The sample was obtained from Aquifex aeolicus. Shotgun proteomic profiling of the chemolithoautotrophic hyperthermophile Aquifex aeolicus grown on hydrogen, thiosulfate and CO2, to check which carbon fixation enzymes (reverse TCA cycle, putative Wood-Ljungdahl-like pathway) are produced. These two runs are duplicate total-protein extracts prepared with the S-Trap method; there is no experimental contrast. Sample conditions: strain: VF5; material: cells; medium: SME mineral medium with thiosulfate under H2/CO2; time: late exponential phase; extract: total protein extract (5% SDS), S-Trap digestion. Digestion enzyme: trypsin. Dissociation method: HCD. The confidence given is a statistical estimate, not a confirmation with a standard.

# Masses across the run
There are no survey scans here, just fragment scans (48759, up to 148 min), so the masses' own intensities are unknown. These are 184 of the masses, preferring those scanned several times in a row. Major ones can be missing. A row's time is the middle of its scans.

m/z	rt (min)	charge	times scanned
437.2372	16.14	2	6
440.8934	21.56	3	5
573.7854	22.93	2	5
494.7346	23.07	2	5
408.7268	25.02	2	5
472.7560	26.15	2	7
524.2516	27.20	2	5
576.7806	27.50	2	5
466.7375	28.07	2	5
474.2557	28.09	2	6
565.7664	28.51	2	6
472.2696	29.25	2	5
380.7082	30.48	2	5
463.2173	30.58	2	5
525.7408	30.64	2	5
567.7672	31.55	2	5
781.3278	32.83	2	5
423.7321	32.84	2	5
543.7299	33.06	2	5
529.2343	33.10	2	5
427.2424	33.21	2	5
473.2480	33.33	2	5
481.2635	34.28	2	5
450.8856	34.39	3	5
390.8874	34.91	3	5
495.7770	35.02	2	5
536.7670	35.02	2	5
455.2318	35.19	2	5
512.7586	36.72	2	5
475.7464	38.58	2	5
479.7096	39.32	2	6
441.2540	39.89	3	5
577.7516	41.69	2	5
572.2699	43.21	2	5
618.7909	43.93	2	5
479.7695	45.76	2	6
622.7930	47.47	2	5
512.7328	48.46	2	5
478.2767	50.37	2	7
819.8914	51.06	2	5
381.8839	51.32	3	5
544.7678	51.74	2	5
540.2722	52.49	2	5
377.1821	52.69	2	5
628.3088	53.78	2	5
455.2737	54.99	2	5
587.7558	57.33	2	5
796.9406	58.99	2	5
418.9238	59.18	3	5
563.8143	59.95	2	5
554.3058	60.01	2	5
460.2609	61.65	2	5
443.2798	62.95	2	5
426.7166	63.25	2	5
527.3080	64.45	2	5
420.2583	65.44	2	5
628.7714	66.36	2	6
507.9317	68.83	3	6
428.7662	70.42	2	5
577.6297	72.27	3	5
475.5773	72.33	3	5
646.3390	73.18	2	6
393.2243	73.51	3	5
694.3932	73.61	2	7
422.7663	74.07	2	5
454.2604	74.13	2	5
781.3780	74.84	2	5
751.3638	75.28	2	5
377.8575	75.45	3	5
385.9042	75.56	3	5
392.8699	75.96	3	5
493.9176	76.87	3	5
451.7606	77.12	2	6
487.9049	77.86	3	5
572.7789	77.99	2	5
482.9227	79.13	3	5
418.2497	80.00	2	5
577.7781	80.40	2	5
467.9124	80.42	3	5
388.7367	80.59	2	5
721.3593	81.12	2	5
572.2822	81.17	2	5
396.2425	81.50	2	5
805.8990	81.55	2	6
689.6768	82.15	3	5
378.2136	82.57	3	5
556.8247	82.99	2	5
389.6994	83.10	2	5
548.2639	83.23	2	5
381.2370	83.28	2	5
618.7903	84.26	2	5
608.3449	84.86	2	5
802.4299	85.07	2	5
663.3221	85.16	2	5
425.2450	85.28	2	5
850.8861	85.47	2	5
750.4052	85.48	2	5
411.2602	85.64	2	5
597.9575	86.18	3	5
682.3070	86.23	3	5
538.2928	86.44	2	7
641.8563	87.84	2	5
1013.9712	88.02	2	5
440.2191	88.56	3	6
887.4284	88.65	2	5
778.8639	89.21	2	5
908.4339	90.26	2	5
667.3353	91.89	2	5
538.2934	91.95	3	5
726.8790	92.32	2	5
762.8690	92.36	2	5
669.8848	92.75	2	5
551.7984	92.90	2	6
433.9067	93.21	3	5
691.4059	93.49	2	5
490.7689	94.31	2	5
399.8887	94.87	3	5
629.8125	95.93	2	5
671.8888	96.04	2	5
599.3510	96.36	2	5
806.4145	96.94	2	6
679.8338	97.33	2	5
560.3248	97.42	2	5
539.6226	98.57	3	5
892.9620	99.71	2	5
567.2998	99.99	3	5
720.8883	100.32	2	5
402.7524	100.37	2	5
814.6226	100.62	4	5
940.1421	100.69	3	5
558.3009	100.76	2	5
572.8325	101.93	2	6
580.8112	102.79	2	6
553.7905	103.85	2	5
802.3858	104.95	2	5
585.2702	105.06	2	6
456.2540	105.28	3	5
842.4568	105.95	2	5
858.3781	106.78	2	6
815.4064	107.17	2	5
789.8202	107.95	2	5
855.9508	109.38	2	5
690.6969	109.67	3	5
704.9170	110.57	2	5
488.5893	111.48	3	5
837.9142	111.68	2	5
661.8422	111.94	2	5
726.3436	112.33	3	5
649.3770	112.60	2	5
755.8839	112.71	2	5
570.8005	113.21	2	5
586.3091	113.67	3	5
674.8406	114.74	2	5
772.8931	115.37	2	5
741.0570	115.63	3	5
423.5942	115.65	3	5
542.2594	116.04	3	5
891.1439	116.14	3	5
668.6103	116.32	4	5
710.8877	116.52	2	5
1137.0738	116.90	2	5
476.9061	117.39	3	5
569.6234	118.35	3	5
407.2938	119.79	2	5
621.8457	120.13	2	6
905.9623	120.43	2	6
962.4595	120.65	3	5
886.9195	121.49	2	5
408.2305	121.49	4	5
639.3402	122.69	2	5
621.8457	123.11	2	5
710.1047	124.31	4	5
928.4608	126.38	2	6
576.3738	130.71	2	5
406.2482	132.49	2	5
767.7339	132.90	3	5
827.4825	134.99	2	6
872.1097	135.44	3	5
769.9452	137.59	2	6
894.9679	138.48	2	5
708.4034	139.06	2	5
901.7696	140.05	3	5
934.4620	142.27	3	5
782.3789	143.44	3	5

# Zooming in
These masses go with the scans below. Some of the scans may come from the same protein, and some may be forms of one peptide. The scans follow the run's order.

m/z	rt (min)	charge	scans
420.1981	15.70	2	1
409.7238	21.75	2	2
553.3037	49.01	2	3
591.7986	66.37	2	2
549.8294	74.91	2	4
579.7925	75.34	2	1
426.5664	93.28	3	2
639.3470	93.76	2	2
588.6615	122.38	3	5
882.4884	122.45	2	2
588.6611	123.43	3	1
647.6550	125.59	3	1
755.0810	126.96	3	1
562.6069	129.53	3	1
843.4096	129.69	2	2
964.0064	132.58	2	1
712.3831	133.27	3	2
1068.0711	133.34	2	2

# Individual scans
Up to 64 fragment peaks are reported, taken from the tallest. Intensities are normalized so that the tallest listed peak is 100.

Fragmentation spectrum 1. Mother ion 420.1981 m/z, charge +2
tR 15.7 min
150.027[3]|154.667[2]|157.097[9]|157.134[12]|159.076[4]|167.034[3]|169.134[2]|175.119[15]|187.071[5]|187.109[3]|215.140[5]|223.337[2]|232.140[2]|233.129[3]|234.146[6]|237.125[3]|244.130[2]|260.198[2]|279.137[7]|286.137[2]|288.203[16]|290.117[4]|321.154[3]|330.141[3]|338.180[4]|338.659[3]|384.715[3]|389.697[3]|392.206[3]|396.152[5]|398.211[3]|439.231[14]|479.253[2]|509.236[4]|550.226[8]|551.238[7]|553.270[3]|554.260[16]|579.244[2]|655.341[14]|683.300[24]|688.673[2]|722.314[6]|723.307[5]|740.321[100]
Ion assignments:
y1	175.119
y2	338.180
y3	439.231
y4	554.260
y5	683.300
y6	740.321
b2	157.097
b3	286.137
y2-NH3	321.154
y6-H2O	722.314
int. GE-CO	159.076
int. GE	187.071
Assignment: VGEDTYR (confidence 99%)
From: Probable cytosol aminopeptidase (pepA, O67868)

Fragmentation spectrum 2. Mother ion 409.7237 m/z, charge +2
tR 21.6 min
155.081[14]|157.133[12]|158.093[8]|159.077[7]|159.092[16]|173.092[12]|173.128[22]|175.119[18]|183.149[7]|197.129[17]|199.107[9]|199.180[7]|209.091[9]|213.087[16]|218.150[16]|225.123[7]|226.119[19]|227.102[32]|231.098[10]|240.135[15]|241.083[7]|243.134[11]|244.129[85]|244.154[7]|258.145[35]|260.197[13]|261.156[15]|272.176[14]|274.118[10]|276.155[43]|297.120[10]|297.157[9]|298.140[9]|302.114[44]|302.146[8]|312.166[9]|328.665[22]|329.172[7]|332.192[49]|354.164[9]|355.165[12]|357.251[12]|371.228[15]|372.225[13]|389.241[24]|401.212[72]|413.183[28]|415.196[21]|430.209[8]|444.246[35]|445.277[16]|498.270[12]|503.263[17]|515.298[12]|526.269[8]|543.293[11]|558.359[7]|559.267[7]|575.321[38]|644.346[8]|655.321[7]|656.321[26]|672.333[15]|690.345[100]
Ion assignments: none
Assignment: no peptide assigned

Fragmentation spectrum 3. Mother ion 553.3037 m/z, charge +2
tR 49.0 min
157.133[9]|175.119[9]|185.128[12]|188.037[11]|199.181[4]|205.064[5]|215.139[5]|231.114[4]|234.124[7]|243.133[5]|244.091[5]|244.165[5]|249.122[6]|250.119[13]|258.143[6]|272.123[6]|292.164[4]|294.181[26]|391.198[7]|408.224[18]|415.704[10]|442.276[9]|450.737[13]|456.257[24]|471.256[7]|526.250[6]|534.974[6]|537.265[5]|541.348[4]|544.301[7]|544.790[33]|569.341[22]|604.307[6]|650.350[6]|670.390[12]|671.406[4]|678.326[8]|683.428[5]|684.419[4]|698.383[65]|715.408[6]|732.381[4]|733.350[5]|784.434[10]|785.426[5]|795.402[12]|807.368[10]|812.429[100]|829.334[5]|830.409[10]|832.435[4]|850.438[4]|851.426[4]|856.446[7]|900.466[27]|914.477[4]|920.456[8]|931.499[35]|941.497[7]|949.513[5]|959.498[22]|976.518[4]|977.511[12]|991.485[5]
Ion assignments:
y2	294.181
y3	408.224
y4	537.265
y5	650.350
y7	850.438
b4	456.257
b5	569.341
b6	698.383
b7	812.429
b8	959.498
y3-NH3	391.198
y8-H2O	931.499
b7-NH3	795.402
a5	541.348
a6	670.390
a7	784.434
prec-H2O 2+	544.301
prec-NH3 2+	544.790
int. EL-CO	215.139
int. EL	243.133
int. EN	244.091
Assignment: RVAELENFK (confidence 99%)
From: Probable cytosol aminopeptidase (pepA, O67868)

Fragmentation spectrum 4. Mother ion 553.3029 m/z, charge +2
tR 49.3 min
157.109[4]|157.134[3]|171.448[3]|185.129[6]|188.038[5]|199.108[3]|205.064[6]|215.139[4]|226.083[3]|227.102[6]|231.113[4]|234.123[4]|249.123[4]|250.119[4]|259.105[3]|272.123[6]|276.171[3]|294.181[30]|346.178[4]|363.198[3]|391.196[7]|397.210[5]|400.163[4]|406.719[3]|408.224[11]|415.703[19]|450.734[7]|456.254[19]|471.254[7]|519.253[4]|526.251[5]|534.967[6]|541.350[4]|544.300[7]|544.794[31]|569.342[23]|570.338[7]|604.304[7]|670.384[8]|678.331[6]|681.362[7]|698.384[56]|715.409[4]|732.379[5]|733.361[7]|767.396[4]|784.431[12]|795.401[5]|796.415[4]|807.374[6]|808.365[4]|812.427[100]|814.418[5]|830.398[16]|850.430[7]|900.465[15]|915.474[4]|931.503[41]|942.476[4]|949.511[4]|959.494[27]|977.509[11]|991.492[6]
Same precursor as scan 3 and at about the same time. Shared peaks include that scan's b4, b5, b6, b7, b8, y2, y3 and y7.
Ion assignments:
y2	294.181
y3	408.224
y7	850.430
b4	456.254
b5	569.342
b6	698.384
b7	812.427
b7 2+	406.719
b8	959.494
y3-NH3	391.196
y4-H2O	519.253
b5-H2O 2+	276.171
b6-NH3	681.362
b7-NH3	795.401
b8-NH3	942.476
a5	541.350
a6	670.384
a7	784.431
a8	931.503
prec-H2O 2+	544.300
prec-NH3 2+	544.794
Assignment: RVAELENFK (confidence 99%)
From: Probable cytosol aminopeptidase (pepA, O67868)

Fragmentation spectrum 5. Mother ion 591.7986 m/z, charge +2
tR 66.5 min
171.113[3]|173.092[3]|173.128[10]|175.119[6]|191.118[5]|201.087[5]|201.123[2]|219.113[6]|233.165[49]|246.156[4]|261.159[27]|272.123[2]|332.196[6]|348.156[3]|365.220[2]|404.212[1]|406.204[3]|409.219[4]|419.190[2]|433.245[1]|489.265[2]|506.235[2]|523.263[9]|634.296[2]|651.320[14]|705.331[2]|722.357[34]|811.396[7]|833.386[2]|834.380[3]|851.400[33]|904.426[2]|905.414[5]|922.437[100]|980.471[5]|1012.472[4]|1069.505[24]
Ion assignments:
y1	175.119
y2	246.156
y3	409.219
y4	523.263
y5	651.320
y6	722.357
y7	851.400
y8	922.437
y9	1069.505
b2	261.159
b3	332.196
y4-NH3	506.235
y5-NH3	634.296
y6-NH3	705.331
y7-H2O	833.386
y7-NH3	834.380
y8-H2O	904.426
y8-NH3	905.414
a2	233.165
int. AE-CO	173.092
int. FA-CO	191.118
int. AE	201.087
int. FA	219.113
int. AEA	272.123
int. FAE	348.156
int. FAEA	419.190
Assignment: IFAEAQNYAR (confidence 99%)
From: Probable cytosol aminopeptidase (pepA, O67868)

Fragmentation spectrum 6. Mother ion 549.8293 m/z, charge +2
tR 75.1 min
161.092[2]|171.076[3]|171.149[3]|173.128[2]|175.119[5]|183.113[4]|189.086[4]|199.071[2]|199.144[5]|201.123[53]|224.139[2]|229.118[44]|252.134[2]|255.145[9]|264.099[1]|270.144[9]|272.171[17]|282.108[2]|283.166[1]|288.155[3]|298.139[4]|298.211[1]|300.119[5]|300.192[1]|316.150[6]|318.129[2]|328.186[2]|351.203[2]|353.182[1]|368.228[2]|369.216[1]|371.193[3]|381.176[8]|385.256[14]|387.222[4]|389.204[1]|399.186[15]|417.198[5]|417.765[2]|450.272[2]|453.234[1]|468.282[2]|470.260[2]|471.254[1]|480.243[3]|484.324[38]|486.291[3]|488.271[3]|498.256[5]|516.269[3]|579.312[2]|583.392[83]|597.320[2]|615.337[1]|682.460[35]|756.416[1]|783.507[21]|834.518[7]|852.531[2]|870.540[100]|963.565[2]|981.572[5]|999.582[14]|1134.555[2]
Ion assignments:
y1	175.119
y2	272.171
y3	385.256
y4	484.324
y5	583.392
y6	682.460
y7	783.507
y8	870.540
y9	999.582
b2	229.118
b3	316.150
b4	417.198
b5	516.269
b6	615.337
y2-NH3	255.145
y3-NH3	368.228
y8-H2O	852.531
y9-H2O	981.572
b3-H2O	298.139
b4-H2O	399.186
b5-H2O	498.256
b6-H2O	597.320
a2	201.123
a3	288.155
a4	389.204
a5	488.271
int. ST-CO	161.092
int. ST-H2O	171.076
int. VV-CO	171.149
int. ST	189.086
int. VV	199.144
int. VVV	298.211
int. EST-H2O	300.119
int. TVV	300.192
int. EST	318.129
int. STVV	387.222
Assignment: VESTVVVIPR (confidence 99%)
From: Probable cytosol aminopeptidase (pepA, O67868)

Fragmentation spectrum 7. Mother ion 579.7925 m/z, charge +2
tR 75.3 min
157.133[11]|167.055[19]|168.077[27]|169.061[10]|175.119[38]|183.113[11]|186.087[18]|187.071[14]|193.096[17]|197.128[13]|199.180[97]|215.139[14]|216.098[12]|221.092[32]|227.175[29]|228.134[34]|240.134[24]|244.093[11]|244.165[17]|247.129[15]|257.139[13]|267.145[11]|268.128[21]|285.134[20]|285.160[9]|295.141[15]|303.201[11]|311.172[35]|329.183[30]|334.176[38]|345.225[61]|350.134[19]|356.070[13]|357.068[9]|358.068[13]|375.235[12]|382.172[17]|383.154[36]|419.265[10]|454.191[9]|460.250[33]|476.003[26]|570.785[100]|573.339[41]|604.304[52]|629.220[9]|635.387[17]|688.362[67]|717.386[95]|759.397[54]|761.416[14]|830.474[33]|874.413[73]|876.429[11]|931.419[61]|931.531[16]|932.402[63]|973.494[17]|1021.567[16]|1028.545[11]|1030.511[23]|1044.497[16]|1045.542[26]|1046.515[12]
Ion assignments: none
Assignment: none found

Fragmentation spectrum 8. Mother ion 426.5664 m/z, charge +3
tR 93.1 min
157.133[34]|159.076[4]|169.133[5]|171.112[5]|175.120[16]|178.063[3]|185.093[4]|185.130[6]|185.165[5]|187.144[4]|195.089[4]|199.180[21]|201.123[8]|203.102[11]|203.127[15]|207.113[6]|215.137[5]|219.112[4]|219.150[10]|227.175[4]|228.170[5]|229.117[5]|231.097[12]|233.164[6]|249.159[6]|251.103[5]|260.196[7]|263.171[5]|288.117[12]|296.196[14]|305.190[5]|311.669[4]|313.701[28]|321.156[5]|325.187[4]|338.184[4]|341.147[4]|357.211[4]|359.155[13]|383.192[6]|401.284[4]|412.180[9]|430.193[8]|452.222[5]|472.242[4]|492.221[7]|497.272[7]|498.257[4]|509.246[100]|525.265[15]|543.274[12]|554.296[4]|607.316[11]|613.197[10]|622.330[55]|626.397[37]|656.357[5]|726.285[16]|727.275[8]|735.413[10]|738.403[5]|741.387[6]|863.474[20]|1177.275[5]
Ion assignments:
y1	175.120
y2	338.184
y3	452.222
y4	509.246
y5	622.330
y5 2+	311.669
y6	735.413
y8	863.474
b2	185.130
b5	472.242
b6	543.274
b7	656.357
y2-NH3	321.156
y4-NH3	492.221
b6-H2O	525.265
a2	157.133
int. LG	171.112
int. IT-CO	187.144
int. IL-CO	199.180
int. TE-CO	203.102
int. IT	215.137
int. IL	227.175
int. TE	231.097
int. TEG	288.117
int. TEGA	359.155
Assignment: AITEGAILGNYR (confidence 99%)
From: Probable cytosol aminopeptidase (pepA, O67868)

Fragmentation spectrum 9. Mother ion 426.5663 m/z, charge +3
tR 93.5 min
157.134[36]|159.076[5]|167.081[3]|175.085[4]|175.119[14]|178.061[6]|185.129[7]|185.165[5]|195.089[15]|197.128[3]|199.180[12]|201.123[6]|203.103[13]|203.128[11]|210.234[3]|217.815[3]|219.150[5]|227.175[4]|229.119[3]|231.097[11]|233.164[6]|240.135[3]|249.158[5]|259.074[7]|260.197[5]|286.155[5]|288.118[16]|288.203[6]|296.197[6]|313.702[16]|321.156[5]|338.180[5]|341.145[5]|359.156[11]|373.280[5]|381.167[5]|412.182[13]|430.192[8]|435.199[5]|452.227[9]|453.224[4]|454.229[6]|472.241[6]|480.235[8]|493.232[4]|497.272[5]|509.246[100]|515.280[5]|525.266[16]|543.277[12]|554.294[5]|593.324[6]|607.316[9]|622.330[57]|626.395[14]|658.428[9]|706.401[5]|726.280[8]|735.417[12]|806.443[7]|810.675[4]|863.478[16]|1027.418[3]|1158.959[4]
Same precursor as scan 8 and at about the same time. Shared peaks include that scan's b6, y1, y2, y3, y4, y5, y6 and y8.
Ion assignments:
y1	175.119
y2	338.180
y3	452.227
y4	509.246
y5	622.330
y6	735.417
y7	806.443
y8	863.478
b2	185.129
b5	472.241
b6	543.277
y2-NH3	321.156
y3-NH3	435.199
b5-H2O	454.229
b6-H2O	525.266
a2	157.134
a6	515.280
int. IL-CO	199.180
int. TE-CO	203.103
int. IL	227.175
int. TE	231.097
int. TEG	288.118
int. TEGA	359.156
Assignment: AITEGAILGNYR (confidence 99%)
From: Probable cytosol aminopeptidase (pepA, O67868)

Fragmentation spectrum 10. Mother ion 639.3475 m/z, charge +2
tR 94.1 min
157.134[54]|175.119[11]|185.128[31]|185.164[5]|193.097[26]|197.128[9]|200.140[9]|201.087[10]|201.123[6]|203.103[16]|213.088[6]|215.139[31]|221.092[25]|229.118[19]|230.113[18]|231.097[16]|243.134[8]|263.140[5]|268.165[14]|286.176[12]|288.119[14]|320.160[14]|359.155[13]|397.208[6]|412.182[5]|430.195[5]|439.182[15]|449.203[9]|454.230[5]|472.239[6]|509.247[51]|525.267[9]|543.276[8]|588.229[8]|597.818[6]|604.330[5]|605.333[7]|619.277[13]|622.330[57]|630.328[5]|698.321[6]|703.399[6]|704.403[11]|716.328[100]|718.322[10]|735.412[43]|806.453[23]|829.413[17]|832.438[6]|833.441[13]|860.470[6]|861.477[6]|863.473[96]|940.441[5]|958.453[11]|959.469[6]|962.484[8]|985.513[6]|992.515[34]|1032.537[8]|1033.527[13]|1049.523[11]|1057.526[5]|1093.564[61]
Same neutral mass as scan 8, at another charge. Shared peaks include that scan's b2, b5, b6, y1, y4, y5, y6 and y8.
Ion assignments:
y1	175.119
y4	509.247
y5	622.330
y6	735.412
y7	806.453
y8	863.473
y9	992.515
y10	1093.564
b2	185.128
b3	286.176
b5	472.239
b6	543.276
b3-H2O	268.165
b4-H2O	397.208
b5-H2O	454.230
b6-H2O	525.267
a2	157.134
int. IT-H2O	197.128
int. TE-CO	203.103
int. TE-H2O	213.088
int. IT	215.139
int. TE	231.097
int. TEG	288.119
int. TEGA	359.155
Assignment: AITEGAILGNYR (confidence 99%)
From: Probable cytosol aminopeptidase (pepA, O67868)

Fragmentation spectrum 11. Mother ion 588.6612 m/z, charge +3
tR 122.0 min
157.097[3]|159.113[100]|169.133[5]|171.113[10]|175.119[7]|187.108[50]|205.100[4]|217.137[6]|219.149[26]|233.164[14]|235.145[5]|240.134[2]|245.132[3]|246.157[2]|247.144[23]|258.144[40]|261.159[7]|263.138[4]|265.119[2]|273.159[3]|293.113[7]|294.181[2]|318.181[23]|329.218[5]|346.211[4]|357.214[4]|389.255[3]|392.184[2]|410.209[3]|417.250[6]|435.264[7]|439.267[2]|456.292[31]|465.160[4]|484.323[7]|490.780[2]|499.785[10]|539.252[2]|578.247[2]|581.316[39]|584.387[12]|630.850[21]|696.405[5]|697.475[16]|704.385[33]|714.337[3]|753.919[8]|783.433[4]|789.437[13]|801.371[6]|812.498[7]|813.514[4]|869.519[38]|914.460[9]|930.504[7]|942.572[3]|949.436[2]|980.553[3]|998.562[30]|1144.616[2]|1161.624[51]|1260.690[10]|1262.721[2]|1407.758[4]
Ion assignments:
y1	175.119
y2	246.157
y4	456.292
y5	584.387
y6	697.475
y7	812.498
y8	869.519
y8 2+	435.264
y9	998.562
y9 2+	499.785
y10	1161.624
y10 2+	581.316
y11	1260.690
y11 2+	630.850
y12	1407.758
y12 2+	704.385
y13 2+	753.919
y14 2+	789.437
b2	187.108
b3	258.144
b4	357.214
y4-NH3	439.267
y9-H2O	980.553
y9-H2O 2+	490.780
b3-H2O	240.134
a2	159.113
a4	329.218
int. VA	171.113
int. VF-CO	219.149
int. VY-CO	235.145
int. VF	247.144
int. VY	263.138
int. YE-CO	265.119
int. YE	293.113
int. AVF	318.181
int. VFV	346.211
int. VYE	392.184
int. FVY	410.209
int. VAVF	417.250
int. YEGD	465.160
int. FVYE	539.252
Assignment: SVAVFVYEGDLKPLAR (confidence 99%)
From: Probable cytosol aminopeptidase (pepA, O67868)
Another precursor seems to contribute: LMFSPDPLVR [z=2] - b2 245.132, y4 484.323, y6 696.405, y7 783.433, y8 930.504

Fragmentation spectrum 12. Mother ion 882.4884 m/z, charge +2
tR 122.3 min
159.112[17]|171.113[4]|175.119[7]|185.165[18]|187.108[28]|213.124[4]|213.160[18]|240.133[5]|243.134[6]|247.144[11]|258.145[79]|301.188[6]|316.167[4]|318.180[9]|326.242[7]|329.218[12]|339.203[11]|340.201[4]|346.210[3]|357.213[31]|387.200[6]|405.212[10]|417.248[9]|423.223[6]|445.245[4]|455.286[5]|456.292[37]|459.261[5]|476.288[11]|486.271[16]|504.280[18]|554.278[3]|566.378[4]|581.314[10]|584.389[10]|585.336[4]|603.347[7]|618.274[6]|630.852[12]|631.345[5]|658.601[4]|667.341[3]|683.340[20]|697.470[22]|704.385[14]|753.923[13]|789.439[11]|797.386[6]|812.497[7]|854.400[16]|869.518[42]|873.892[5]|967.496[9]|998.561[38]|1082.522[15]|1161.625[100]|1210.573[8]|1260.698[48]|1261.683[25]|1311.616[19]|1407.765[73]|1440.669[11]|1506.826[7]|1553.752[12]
Same neutral mass as scan 11, in a different charge state and at about the same time. Recurring here: that scan's y10, y10 2+, y11, y11 2+, y12, y12 2+, y13 2+ and y14 2+.
Ion assignments:
y1	175.119
y4	456.292
y5	584.389
y6	697.470
y7	812.497
y8	869.518
y9	998.561
y10	1161.625
y10 2+	581.314
y11	1260.698
y11 2+	630.852
y12	1407.765
y12 2+	704.385
y13	1506.826
y13 2+	753.923
y14 2+	789.439
b2	187.108
b3	258.145
b4	357.213
b5	504.280
b6	603.347
b3-H2O	240.133
b4-H2O	339.203
b5-H2O	486.271
b6-H2O	585.336
a2	159.112
a4	329.218
a5	476.288
int. VA	171.113
int. VF	247.144
int. AVF	318.180
int. VFV	346.210
int. VAVF	417.248
Assignment: SVAVFVYEGDLKPLAR (confidence 99%)
From: Probable cytosol aminopeptidase (pepA, O67868)
Another precursor seems to contribute: VILETQDIGNPYFEK [z=2] - b2 213.160, b3 326.242, y3 423.223, b4 455.286, y5 683.340, y6 797.386, y7 854.400, y10 1210.573, y11 1311.616, y12 1440.669, y13 1553.752

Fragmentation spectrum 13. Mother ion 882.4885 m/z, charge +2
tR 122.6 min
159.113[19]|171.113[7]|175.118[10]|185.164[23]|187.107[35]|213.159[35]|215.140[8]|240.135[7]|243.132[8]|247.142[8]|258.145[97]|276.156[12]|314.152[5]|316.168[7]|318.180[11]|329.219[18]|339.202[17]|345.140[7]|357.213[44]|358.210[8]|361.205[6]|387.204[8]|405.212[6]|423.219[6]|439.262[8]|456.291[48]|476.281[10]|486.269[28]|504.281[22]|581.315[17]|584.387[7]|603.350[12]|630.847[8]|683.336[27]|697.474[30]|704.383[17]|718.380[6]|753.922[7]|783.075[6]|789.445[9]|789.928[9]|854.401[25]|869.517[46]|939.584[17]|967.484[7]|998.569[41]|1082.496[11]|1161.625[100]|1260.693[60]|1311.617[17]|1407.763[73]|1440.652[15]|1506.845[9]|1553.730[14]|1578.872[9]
Same precursor as scan 12 and at about the same time. Shared peaks include scan 12's y10 2+, y11, y11 2+, y12, y12 2+, y13, y13 2+ and y14 2+.
Ion assignments:
y1	175.118
y4	456.291
y5	584.387
y6	697.474
y8	869.517
y9	998.569
y10	1161.625
y10 2+	581.315
y11	1260.693
y11 2+	630.847
y12	1407.763
y12 2+	704.383
y13	1506.845
y13 2+	753.922
y14 2+	789.445
b2	187.107
b3	258.145
b4	357.213
b5	504.281
b6	603.350
y4-NH3	439.262
b3-H2O	240.135
b4-H2O	339.202
b5-H2O	486.269
a2	159.113
a4	329.219
int. VA	171.113
int. VF	247.142
int. AVF	318.180
Assignment: SVAVFVYEGDLKPLAR (confidence 99%)
From: Probable cytosol aminopeptidase (pepA, O67868)
Another precursor seems to contribute: VILETQDIGNPYFEK [z=2] - b2 213.159, y2 276.156, y5 683.336, y7 854.401, y8 967.484, y11 1311.617

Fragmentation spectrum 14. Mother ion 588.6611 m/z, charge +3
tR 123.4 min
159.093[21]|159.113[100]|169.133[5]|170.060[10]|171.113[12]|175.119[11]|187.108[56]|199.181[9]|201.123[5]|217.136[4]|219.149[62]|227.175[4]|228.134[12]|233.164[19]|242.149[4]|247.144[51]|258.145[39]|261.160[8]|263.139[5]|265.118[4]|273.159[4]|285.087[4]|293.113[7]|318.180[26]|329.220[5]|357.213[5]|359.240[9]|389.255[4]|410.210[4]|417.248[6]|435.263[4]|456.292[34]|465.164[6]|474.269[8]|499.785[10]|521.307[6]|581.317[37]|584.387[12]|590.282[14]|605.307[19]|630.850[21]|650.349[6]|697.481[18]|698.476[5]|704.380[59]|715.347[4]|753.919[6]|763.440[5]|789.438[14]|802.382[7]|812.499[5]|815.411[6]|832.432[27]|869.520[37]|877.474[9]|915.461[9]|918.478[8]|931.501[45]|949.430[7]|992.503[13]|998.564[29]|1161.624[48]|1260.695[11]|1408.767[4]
Same precursor as scan 11. The peaks in common include that scan's y9 2+, y10, y10 2+, y11, y11 2+, y12 2+, y13 2+ and y14 2+.
Ion assignments:
y1	175.119
y3	359.240
y4	456.292
y5	584.387
y7	812.499
y8	869.520
y8 2+	435.263
y9	998.564
y9 2+	499.785
y10	1161.624
y10 2+	581.317
y11	1260.695
y11 2+	630.850
y12 2+	704.380
y13 2+	753.919
y14 2+	789.438
b2	187.108
b3	258.145
b4	357.213
a2	159.113
a4	329.220
int. VA	171.113
int. VF-CO	219.149
int. VF	247.144
int. VY	263.139
int. YE-CO	265.118
int. YE	293.113
int. AVF	318.180
int. FVY	410.210
int. VAVF	417.248
int. YEGD	465.164
Assignment: SVAVFVYEGDLKPLAR (confidence 99%)
From: Probable cytosol aminopeptidase (pepA, O67868)

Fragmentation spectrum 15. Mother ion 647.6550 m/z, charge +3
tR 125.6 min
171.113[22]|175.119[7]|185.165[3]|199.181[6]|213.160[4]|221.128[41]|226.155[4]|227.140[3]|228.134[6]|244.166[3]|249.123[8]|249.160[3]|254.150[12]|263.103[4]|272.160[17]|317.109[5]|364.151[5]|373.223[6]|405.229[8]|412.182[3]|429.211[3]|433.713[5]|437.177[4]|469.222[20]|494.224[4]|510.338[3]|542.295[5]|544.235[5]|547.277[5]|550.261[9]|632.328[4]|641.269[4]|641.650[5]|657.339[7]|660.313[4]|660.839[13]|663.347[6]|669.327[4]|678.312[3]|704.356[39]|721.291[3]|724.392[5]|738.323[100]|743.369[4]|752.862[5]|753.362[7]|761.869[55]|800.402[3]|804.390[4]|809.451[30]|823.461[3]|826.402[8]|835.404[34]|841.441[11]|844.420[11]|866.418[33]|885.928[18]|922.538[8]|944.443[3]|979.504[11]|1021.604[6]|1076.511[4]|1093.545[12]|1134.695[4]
Ion assignments:
y1	175.119
y3	469.222
y5	641.269
y6	738.323
y7	866.418
y7 2+	433.713
y8	979.504
y9	1093.545
y9 2+	547.277
y11 2+	632.328
y12 2+	660.839
y13 2+	704.356
y14 2+	761.869
y15 2+	835.404
y16 2+	885.928
b2	171.113
b3	272.160
b7	678.312
y6-NH3	721.291
y9-NH3	1076.511
y14-H2O 2+	752.862
y14-NH3 2+	753.362
y15-H2O 2+	826.402
b3-H2O	254.150
b10-H2O	944.443
a3	244.166
prec-H2O 3+	641.650
int. TF-CO	221.128
int. KP	226.155
int. LN	228.134
int. TF	249.123
int. FD	263.103
int. DSGG	317.109
int. TFD	364.151
Assignment: GLTFDSGGLNIKPGDYMR (confidence 99%)
From: Probable cytosol aminopeptidase (pepA, O67868)
Another precursor seems to contribute: YLIHSETPPSETVLVLPSDHLIK [z=4] - y4 510.338, b6 743.369, y7 809.451, b7 844.420, y8 922.538, y9 1021.604, y10 1134.695

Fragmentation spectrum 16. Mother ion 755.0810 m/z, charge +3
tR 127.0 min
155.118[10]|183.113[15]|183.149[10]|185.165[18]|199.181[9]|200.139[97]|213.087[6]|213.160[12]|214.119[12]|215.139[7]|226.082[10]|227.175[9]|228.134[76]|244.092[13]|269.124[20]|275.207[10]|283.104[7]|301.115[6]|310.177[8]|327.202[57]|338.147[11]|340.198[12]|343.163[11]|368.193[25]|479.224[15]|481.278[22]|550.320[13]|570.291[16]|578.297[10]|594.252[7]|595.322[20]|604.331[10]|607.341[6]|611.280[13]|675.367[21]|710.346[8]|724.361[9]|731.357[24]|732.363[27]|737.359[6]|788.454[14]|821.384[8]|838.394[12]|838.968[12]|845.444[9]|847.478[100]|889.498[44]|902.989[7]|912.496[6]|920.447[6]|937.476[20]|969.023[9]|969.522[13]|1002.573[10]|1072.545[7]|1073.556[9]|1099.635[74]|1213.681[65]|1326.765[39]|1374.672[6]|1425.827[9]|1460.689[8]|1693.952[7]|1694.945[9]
Ion assignments:
y2	275.207
y5	604.331
y6	675.367
y7	788.454
y8	889.498
y9	1002.573
y10	1099.635
y10 2+	550.320
y11	1213.681
y11 2+	607.341
y12	1326.765
y13	1425.827
y16	1693.952
y16 2+	847.478
y18 2+	969.023
b2	228.134
b3	327.202
b5	570.291
b7	724.361
b8	838.394
b9	937.476
y16-NH3 2+	838.968
y17-H2O 2+	902.989
b3-NH3	310.177
b8-NH3	821.384
b9-NH3	920.447
a2	200.139
int. LV-CO	185.165
int. LV	213.160
int. VN	214.119
int. IT	215.139
int. NE-H2O	226.082
int. NE	244.092
int. PGN	269.124
int. VNE	343.163
int. PGNV	368.193
int. PGNVI	481.278
int. PGNVIN	595.322
y18 2+ iso1	969.522
y16 iso1	1694.945
Assignment: NLVNEPGNVINPITLAEEAKK (confidence 99%)
From: Probable cytosol aminopeptidase (pepA, O67868)

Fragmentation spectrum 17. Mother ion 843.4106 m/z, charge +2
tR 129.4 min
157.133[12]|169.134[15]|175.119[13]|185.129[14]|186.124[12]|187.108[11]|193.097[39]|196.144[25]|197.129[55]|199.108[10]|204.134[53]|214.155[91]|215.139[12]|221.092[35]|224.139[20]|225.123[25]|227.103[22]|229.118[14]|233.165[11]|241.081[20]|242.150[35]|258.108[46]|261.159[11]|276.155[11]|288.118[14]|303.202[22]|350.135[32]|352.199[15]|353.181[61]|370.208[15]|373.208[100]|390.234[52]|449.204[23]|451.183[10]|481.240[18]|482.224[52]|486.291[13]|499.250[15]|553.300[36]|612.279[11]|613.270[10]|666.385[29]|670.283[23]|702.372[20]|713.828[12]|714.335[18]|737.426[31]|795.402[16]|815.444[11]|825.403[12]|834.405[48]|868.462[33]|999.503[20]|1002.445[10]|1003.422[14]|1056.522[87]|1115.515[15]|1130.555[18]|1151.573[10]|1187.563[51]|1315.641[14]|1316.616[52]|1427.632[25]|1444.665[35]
Ion assignments:
y2	204.134
y3	303.202
y4	390.234
y5	553.300
y6	666.385
y7	737.426
y8	868.462
y9	999.503
y10	1056.522
y11	1187.563
y12	1316.616
y13	1444.665
b2	242.150
b3	370.208
b4	499.250
y2-H2O	186.124
y2-NH3	187.108
y4-NH3	373.208
y13-NH3	1427.632
y13-H2O 2+	713.828
b2-H2O	224.139
b2-NH3	225.123
b3-H2O	352.199
b3-NH3	353.181
b4-H2O	481.240
b4-NH3	482.224
b5-H2O	612.279
b5-NH3	613.270
b6-NH3	670.283
b10-H2O	1115.515
a2	214.155
prec-H2O 2+	834.405
int. AL-CO	157.133
int. AL	185.129
int. QE	258.108
y13-H2O 2+ iso1	714.335
Assignment: QIQEMGMMALYSVGK (confidence 99%)
From: Probable cytosol aminopeptidase (pepA, O67868)
Another precursor seems to contribute: GYEVITYTADVGQGEELSEIPEK [z=3] - b2 221.092, y2 276.155, b3 350.135, b4 449.204, y4 486.291, y6 702.372, y10 1130.555, y12 1315.641

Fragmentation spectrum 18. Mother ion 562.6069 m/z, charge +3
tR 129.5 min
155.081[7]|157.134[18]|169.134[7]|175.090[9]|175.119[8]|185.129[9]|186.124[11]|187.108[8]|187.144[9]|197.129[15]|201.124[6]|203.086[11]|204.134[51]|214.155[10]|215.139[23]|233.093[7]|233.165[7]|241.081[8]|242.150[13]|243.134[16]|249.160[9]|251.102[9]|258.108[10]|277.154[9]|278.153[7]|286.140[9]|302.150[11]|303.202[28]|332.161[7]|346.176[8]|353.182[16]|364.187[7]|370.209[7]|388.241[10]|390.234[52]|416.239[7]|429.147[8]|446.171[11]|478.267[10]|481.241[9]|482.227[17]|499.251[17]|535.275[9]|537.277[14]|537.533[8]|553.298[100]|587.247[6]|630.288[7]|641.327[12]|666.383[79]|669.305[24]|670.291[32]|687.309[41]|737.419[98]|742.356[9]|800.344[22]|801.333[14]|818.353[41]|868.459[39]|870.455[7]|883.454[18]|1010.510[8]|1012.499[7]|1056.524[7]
Same neutral mass as scan 17, at another charge and at about the same time. The peaks in common include that scan's y2, y3, y4, y5, y6, y7, y8 and y10.
Ion assignments:
y2	204.134
y3	303.202
y4	390.234
y5	553.298
y5 2+	277.154
y6	666.383
y7	737.419
y8	868.459
y10	1056.524
b2	242.150
b3	370.209
b4	499.251
b5	630.288
b6	687.309
b7	818.353
y2-H2O	186.124
y2-NH3	187.108
b3-NH3	353.182
b4-H2O	481.241
b4-NH3	482.227
b6-H2O	669.305
b6-NH3	670.291
b7-H2O	800.344
b7-NH3	801.333
a2	214.155
int. AL-CO	157.134
int. MA-CO	175.090
int. AL	185.129
int. MA	203.086
int. YS-H2O	233.093
int. YS	251.102
int. QE	258.108
int. LYS-H2O	346.176
int. LYS	364.187
int. QEMG	446.171
Assignment: QIQEMGMMALYSVGK (confidence 99%)
From: Probable cytosol aminopeptidase (pepA, O67868)

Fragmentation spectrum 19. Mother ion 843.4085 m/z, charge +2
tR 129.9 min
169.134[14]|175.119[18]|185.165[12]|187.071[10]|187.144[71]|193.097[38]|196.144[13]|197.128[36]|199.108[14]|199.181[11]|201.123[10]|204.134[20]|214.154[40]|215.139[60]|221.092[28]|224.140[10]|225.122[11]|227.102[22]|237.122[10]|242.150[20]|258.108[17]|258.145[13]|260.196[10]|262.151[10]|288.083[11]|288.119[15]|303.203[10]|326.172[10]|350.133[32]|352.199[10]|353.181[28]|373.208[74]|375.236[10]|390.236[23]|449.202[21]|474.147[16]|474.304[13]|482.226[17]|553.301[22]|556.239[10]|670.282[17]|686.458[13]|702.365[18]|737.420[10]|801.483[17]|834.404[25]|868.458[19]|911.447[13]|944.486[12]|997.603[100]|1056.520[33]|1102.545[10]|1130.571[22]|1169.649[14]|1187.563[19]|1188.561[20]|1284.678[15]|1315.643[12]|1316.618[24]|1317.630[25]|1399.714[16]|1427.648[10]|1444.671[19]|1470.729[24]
The same neutral mass as scan 18, at another charge and at about the same time. Shared peaks include scan 18's b2, y2, y3, y4, y5, y7, y8 and y10.
Ion assignments:
y2	204.134
y3	303.203
y4	390.236
y5	553.301
y7	737.420
y8	868.458
y10	1056.520
y11	1187.563
y12	1316.618
y13	1444.671
b2	242.150
y4-NH3	373.208
y13-NH3	1427.648
b2-H2O	224.140
b2-NH3	225.122
b3-H2O	352.199
b3-NH3	353.181
b4-NH3	482.226
b6-NH3	670.282
a2	214.154
prec-H2O 2+	834.404
y11 iso1	1188.561
y12 iso1	1317.630
Assignment: QIQEMGMMALYSVGK (confidence 99%)
From: Probable cytosol aminopeptidase (pepA, O67868)
Another precursor seems to contribute: GYEVITYTADVGQGEELSEIPEK [z=3] - b2 221.092, b3 350.133, b4 449.202, y6 702.365, y12 1315.643

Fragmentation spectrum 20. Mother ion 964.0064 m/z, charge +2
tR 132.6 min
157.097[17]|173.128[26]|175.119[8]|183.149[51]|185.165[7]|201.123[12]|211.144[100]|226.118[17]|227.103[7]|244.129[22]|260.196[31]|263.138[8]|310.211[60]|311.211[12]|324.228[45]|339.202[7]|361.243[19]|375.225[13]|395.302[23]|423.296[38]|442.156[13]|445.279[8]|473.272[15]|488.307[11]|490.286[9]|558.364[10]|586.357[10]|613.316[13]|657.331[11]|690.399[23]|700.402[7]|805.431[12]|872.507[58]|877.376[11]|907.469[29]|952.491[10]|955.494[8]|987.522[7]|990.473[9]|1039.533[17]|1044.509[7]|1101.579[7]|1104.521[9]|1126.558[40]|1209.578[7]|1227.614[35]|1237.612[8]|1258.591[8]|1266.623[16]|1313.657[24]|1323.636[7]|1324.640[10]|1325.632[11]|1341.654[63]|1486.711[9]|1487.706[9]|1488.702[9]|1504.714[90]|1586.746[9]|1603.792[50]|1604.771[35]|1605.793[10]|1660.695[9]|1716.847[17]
Ion assignments:
y2	260.196
y3	361.243
y4	490.286
y6	690.399
y7	805.431
y8	952.491
y9	1039.533
y10	1126.558
y11	1227.614
y12	1341.654
y13	1504.714
y14	1603.792
y15	1716.847
y16 2+	907.469
b2	211.144
b3	324.228
b4	423.296
b5	586.357
b6	700.402
b11	1237.612
b12	1324.640
y12-H2O	1323.636
y13-H2O	1486.711
y13-NH3	1487.706
y14-NH3	1586.746
a2	183.149
a4	395.302
a5	558.364
prec-NH3 2+	955.494
int. SL-CO	173.128
int. SL	201.123
int. VY	263.138
int. PIV	310.211
int. PIVY	473.272
b12 iso1	1325.632
y13-NH3 iso1	1488.702
Assignment: IPIVYNTSSFDSLETLK (confidence 99%)
From: Radical SAM core domain-containing protein (aq_729, O66941)
Another precursor seems to contribute: GVSIGGYGELHYINNPDNDPSSIIDLK [z=3] - b2 157.097, b3 244.129, y3 375.225, y4 488.307, y8 872.507, y10 1101.579, y12 1313.657

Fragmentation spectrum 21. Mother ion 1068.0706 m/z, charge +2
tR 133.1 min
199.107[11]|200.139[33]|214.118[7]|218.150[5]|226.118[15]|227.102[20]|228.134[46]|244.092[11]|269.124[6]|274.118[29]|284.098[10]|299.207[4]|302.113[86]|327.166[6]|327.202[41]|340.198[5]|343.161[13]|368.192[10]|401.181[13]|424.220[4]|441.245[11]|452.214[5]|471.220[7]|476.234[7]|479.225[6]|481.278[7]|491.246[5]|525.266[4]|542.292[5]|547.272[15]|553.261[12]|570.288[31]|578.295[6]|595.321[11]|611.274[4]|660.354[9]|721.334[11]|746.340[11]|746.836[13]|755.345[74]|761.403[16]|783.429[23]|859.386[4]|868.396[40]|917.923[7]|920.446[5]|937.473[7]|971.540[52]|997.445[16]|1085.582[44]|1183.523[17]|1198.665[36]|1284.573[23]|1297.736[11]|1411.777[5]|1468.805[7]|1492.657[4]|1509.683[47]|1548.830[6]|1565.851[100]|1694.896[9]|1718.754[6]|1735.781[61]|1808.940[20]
Relative to scan 16, this peptide measures about 128.09 Da lighter. The peaks in common include scan 16's b2, b3, b5 and b9. Moved by the same mass: that scan's y5 to 476.234 (y4 here), y6 to 547.272 (y5 here), y7 to 660.354 (y6 here), y8 to 761.403 (y7 here), y10 to 971.540 (y9 here).
Ion assignments:
y2	218.150
y4	476.234
y5	547.272
y6	660.354
y7	761.403
y9	971.540
y10	1085.582
y11	1198.665
y12	1297.736
y13	1411.777
y14	1468.805
y15	1565.851
y15 2+	783.429
y16	1694.896
y17	1808.940
b2	228.134
b3	327.202
b4	441.245
b5	570.288
b9	937.473
y15-NH3	1548.830
b4-NH3	424.220
b5-NH3	553.261
b9-NH3	920.446
a2	200.139
a3	299.207
a5	542.292
int. EP-CO	199.107
int. VN	214.118
int. EP	227.102
int. NE	244.092
int. PGN	269.124
int. VNE	343.161
int. PGNV	368.192
int. PGNVI	481.278
int. PGNVIN	595.321
Assignment: NLVNEPGNVINPITLAEEAK (confidence 99%)
From: Probable cytosol aminopeptidase (pepA, O67868)

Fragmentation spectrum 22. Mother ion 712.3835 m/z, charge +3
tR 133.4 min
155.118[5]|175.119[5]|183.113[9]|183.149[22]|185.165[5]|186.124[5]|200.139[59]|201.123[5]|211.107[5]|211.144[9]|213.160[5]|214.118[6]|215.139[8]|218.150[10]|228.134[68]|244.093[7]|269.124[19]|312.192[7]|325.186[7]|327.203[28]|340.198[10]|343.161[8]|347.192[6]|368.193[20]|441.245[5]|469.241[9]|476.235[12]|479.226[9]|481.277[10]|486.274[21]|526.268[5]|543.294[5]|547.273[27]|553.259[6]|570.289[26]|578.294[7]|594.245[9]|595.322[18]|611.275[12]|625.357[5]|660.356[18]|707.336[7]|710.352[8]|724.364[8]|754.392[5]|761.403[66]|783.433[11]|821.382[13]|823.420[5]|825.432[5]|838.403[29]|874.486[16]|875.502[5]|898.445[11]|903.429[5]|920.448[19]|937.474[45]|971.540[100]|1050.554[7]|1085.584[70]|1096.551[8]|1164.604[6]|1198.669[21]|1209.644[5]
Same neutral mass as scan 21, at another charge and at about the same time. Shared peaks include scan 21's y4, y5, y6, y7, y9, y10, y11 and y15 2+.
Ion assignments:
y2	218.150
y3	347.192
y4	476.235
y5	547.273
y6	660.356
y7	761.403
y8	874.486
y9	971.540
y9 2+	486.274
y10	1085.584
y10 2+	543.294
y11	1198.669
y15 2+	783.433
b2	228.134
b3	327.203
b4	441.245
b5	570.289
b7	724.364
b8	838.403
b9	937.474
b10	1050.554
b11	1164.604
y2-NH3	201.123
b2-NH3	211.107
b5-NH3	553.259
b7-NH3	707.336
b8-NH3	821.382
b9-NH3	920.448
a2	200.139
int. PI-CO	183.149
int. LV-CO	185.165
int. VN-CO	186.124
int. PI	211.144
int. LV	213.160
int. VN	214.118
int. IT	215.139
int. NE	244.093
int. PGN	269.124
int. PIT	312.192
int. INP	325.186
int. VNE	343.161
int. PGNV	368.193
int. PGNVI	481.277
int. PGNVIN	595.322
int. PITLAE	625.357
Assignment: NLVNEPGNVINPITLAEEAK (confidence 99%)
From: Probable cytosol aminopeptidase (pepA, O67868)

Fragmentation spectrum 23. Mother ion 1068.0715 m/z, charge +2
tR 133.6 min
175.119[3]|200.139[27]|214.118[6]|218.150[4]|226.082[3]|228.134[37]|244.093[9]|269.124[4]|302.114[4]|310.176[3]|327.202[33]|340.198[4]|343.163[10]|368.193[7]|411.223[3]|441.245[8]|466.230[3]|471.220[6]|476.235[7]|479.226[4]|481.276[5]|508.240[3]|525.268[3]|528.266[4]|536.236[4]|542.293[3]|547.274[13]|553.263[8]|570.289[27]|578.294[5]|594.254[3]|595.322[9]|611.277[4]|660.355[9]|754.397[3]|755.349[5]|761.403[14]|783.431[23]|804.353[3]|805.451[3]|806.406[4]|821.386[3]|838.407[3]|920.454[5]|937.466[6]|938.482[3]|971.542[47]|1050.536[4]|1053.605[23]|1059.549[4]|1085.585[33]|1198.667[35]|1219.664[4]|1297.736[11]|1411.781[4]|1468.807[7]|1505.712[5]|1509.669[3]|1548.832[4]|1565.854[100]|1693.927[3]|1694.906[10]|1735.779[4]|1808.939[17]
The same neutral mass as scan 22, in a different charge state and at about the same time. The peaks in common include that scan's y4, y5, y6, y7, y9, y10, y11 and y15 2+.
Ion assignments:
y2	218.150
y4	476.235
y5	547.274
y6	660.355
y7	761.403
y9	971.542
y10	1085.585
y11	1198.667
y12	1297.736
y13	1411.781
y14	1468.807
y15	1565.854
y15 2+	783.431
y16	1694.906
y17	1808.939
b2	228.134
b3	327.202
b4	441.245
b5	570.289
b8	838.407
b9	937.466
y15-NH3	1548.832
b3-NH3	310.176
b5-NH3	553.263
b8-NH3	821.386
b9-NH3	920.454
a2	200.139
a5	542.293
prec-NH3 2+	1059.549
int. VN	214.118
int. NE-H2O	226.082
int. NE	244.093
int. PGN	269.124
int. VNE	343.163
int. PGNV	368.193
int. PGNVI	481.276
int. PGNVIN	595.322
Assignment: NLVNEPGNVINPITLAEEAK (confidence 99%)
From: Probable cytosol aminopeptidase (pepA, O67868)

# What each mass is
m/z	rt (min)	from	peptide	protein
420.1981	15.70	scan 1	VGEDTYR	pepA
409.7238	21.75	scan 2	unknown	-
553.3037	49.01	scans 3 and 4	RVAELENFK	pepA
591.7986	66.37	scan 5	IFAEAQNYAR	pepA
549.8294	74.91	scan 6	VESTVVVIPR	pepA
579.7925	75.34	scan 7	unknown	-
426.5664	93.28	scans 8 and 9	AITEGAILGNYR	pepA
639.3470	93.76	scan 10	AITEGAILGNYR	pepA
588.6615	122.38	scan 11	SVAVFVYEGDLKPLAR	pepA
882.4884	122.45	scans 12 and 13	SVAVFVYEGDLKPLAR	pepA
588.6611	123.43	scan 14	SVAVFVYEGDLKPLAR	pepA
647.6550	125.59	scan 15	GLTFDSGGLNIKPGDYMR	pepA
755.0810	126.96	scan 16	NLVNEPGNVINPITLAEEAKK	pepA
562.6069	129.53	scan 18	QIQEMGMMALYSVGK	pepA
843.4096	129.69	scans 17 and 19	QIQEMGMMALYSVGK	pepA
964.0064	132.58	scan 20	IPIVYNTSSFDSLETLK	Radical SAM core domain-containing protein (O66941)
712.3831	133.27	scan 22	NLVNEPGNVINPITLAEEAK	pepA
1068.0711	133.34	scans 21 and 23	NLVNEPGNVINPITLAEEAK	pepA

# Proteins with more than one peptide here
- Scans 1, 3, 4, 5, 6, 8, 9, 10, 11, 12, 13, 14, 15, 16, 17, 18, 19, 21, 22 and 23: 10 peptides of Probable cytosol aminopeptidase (pepA, O67868). These scans cover residues 20-35, 46-54, 84-90, 105-114, 125-136, 169-199, 215-229 and 258-275 of its 493 residues.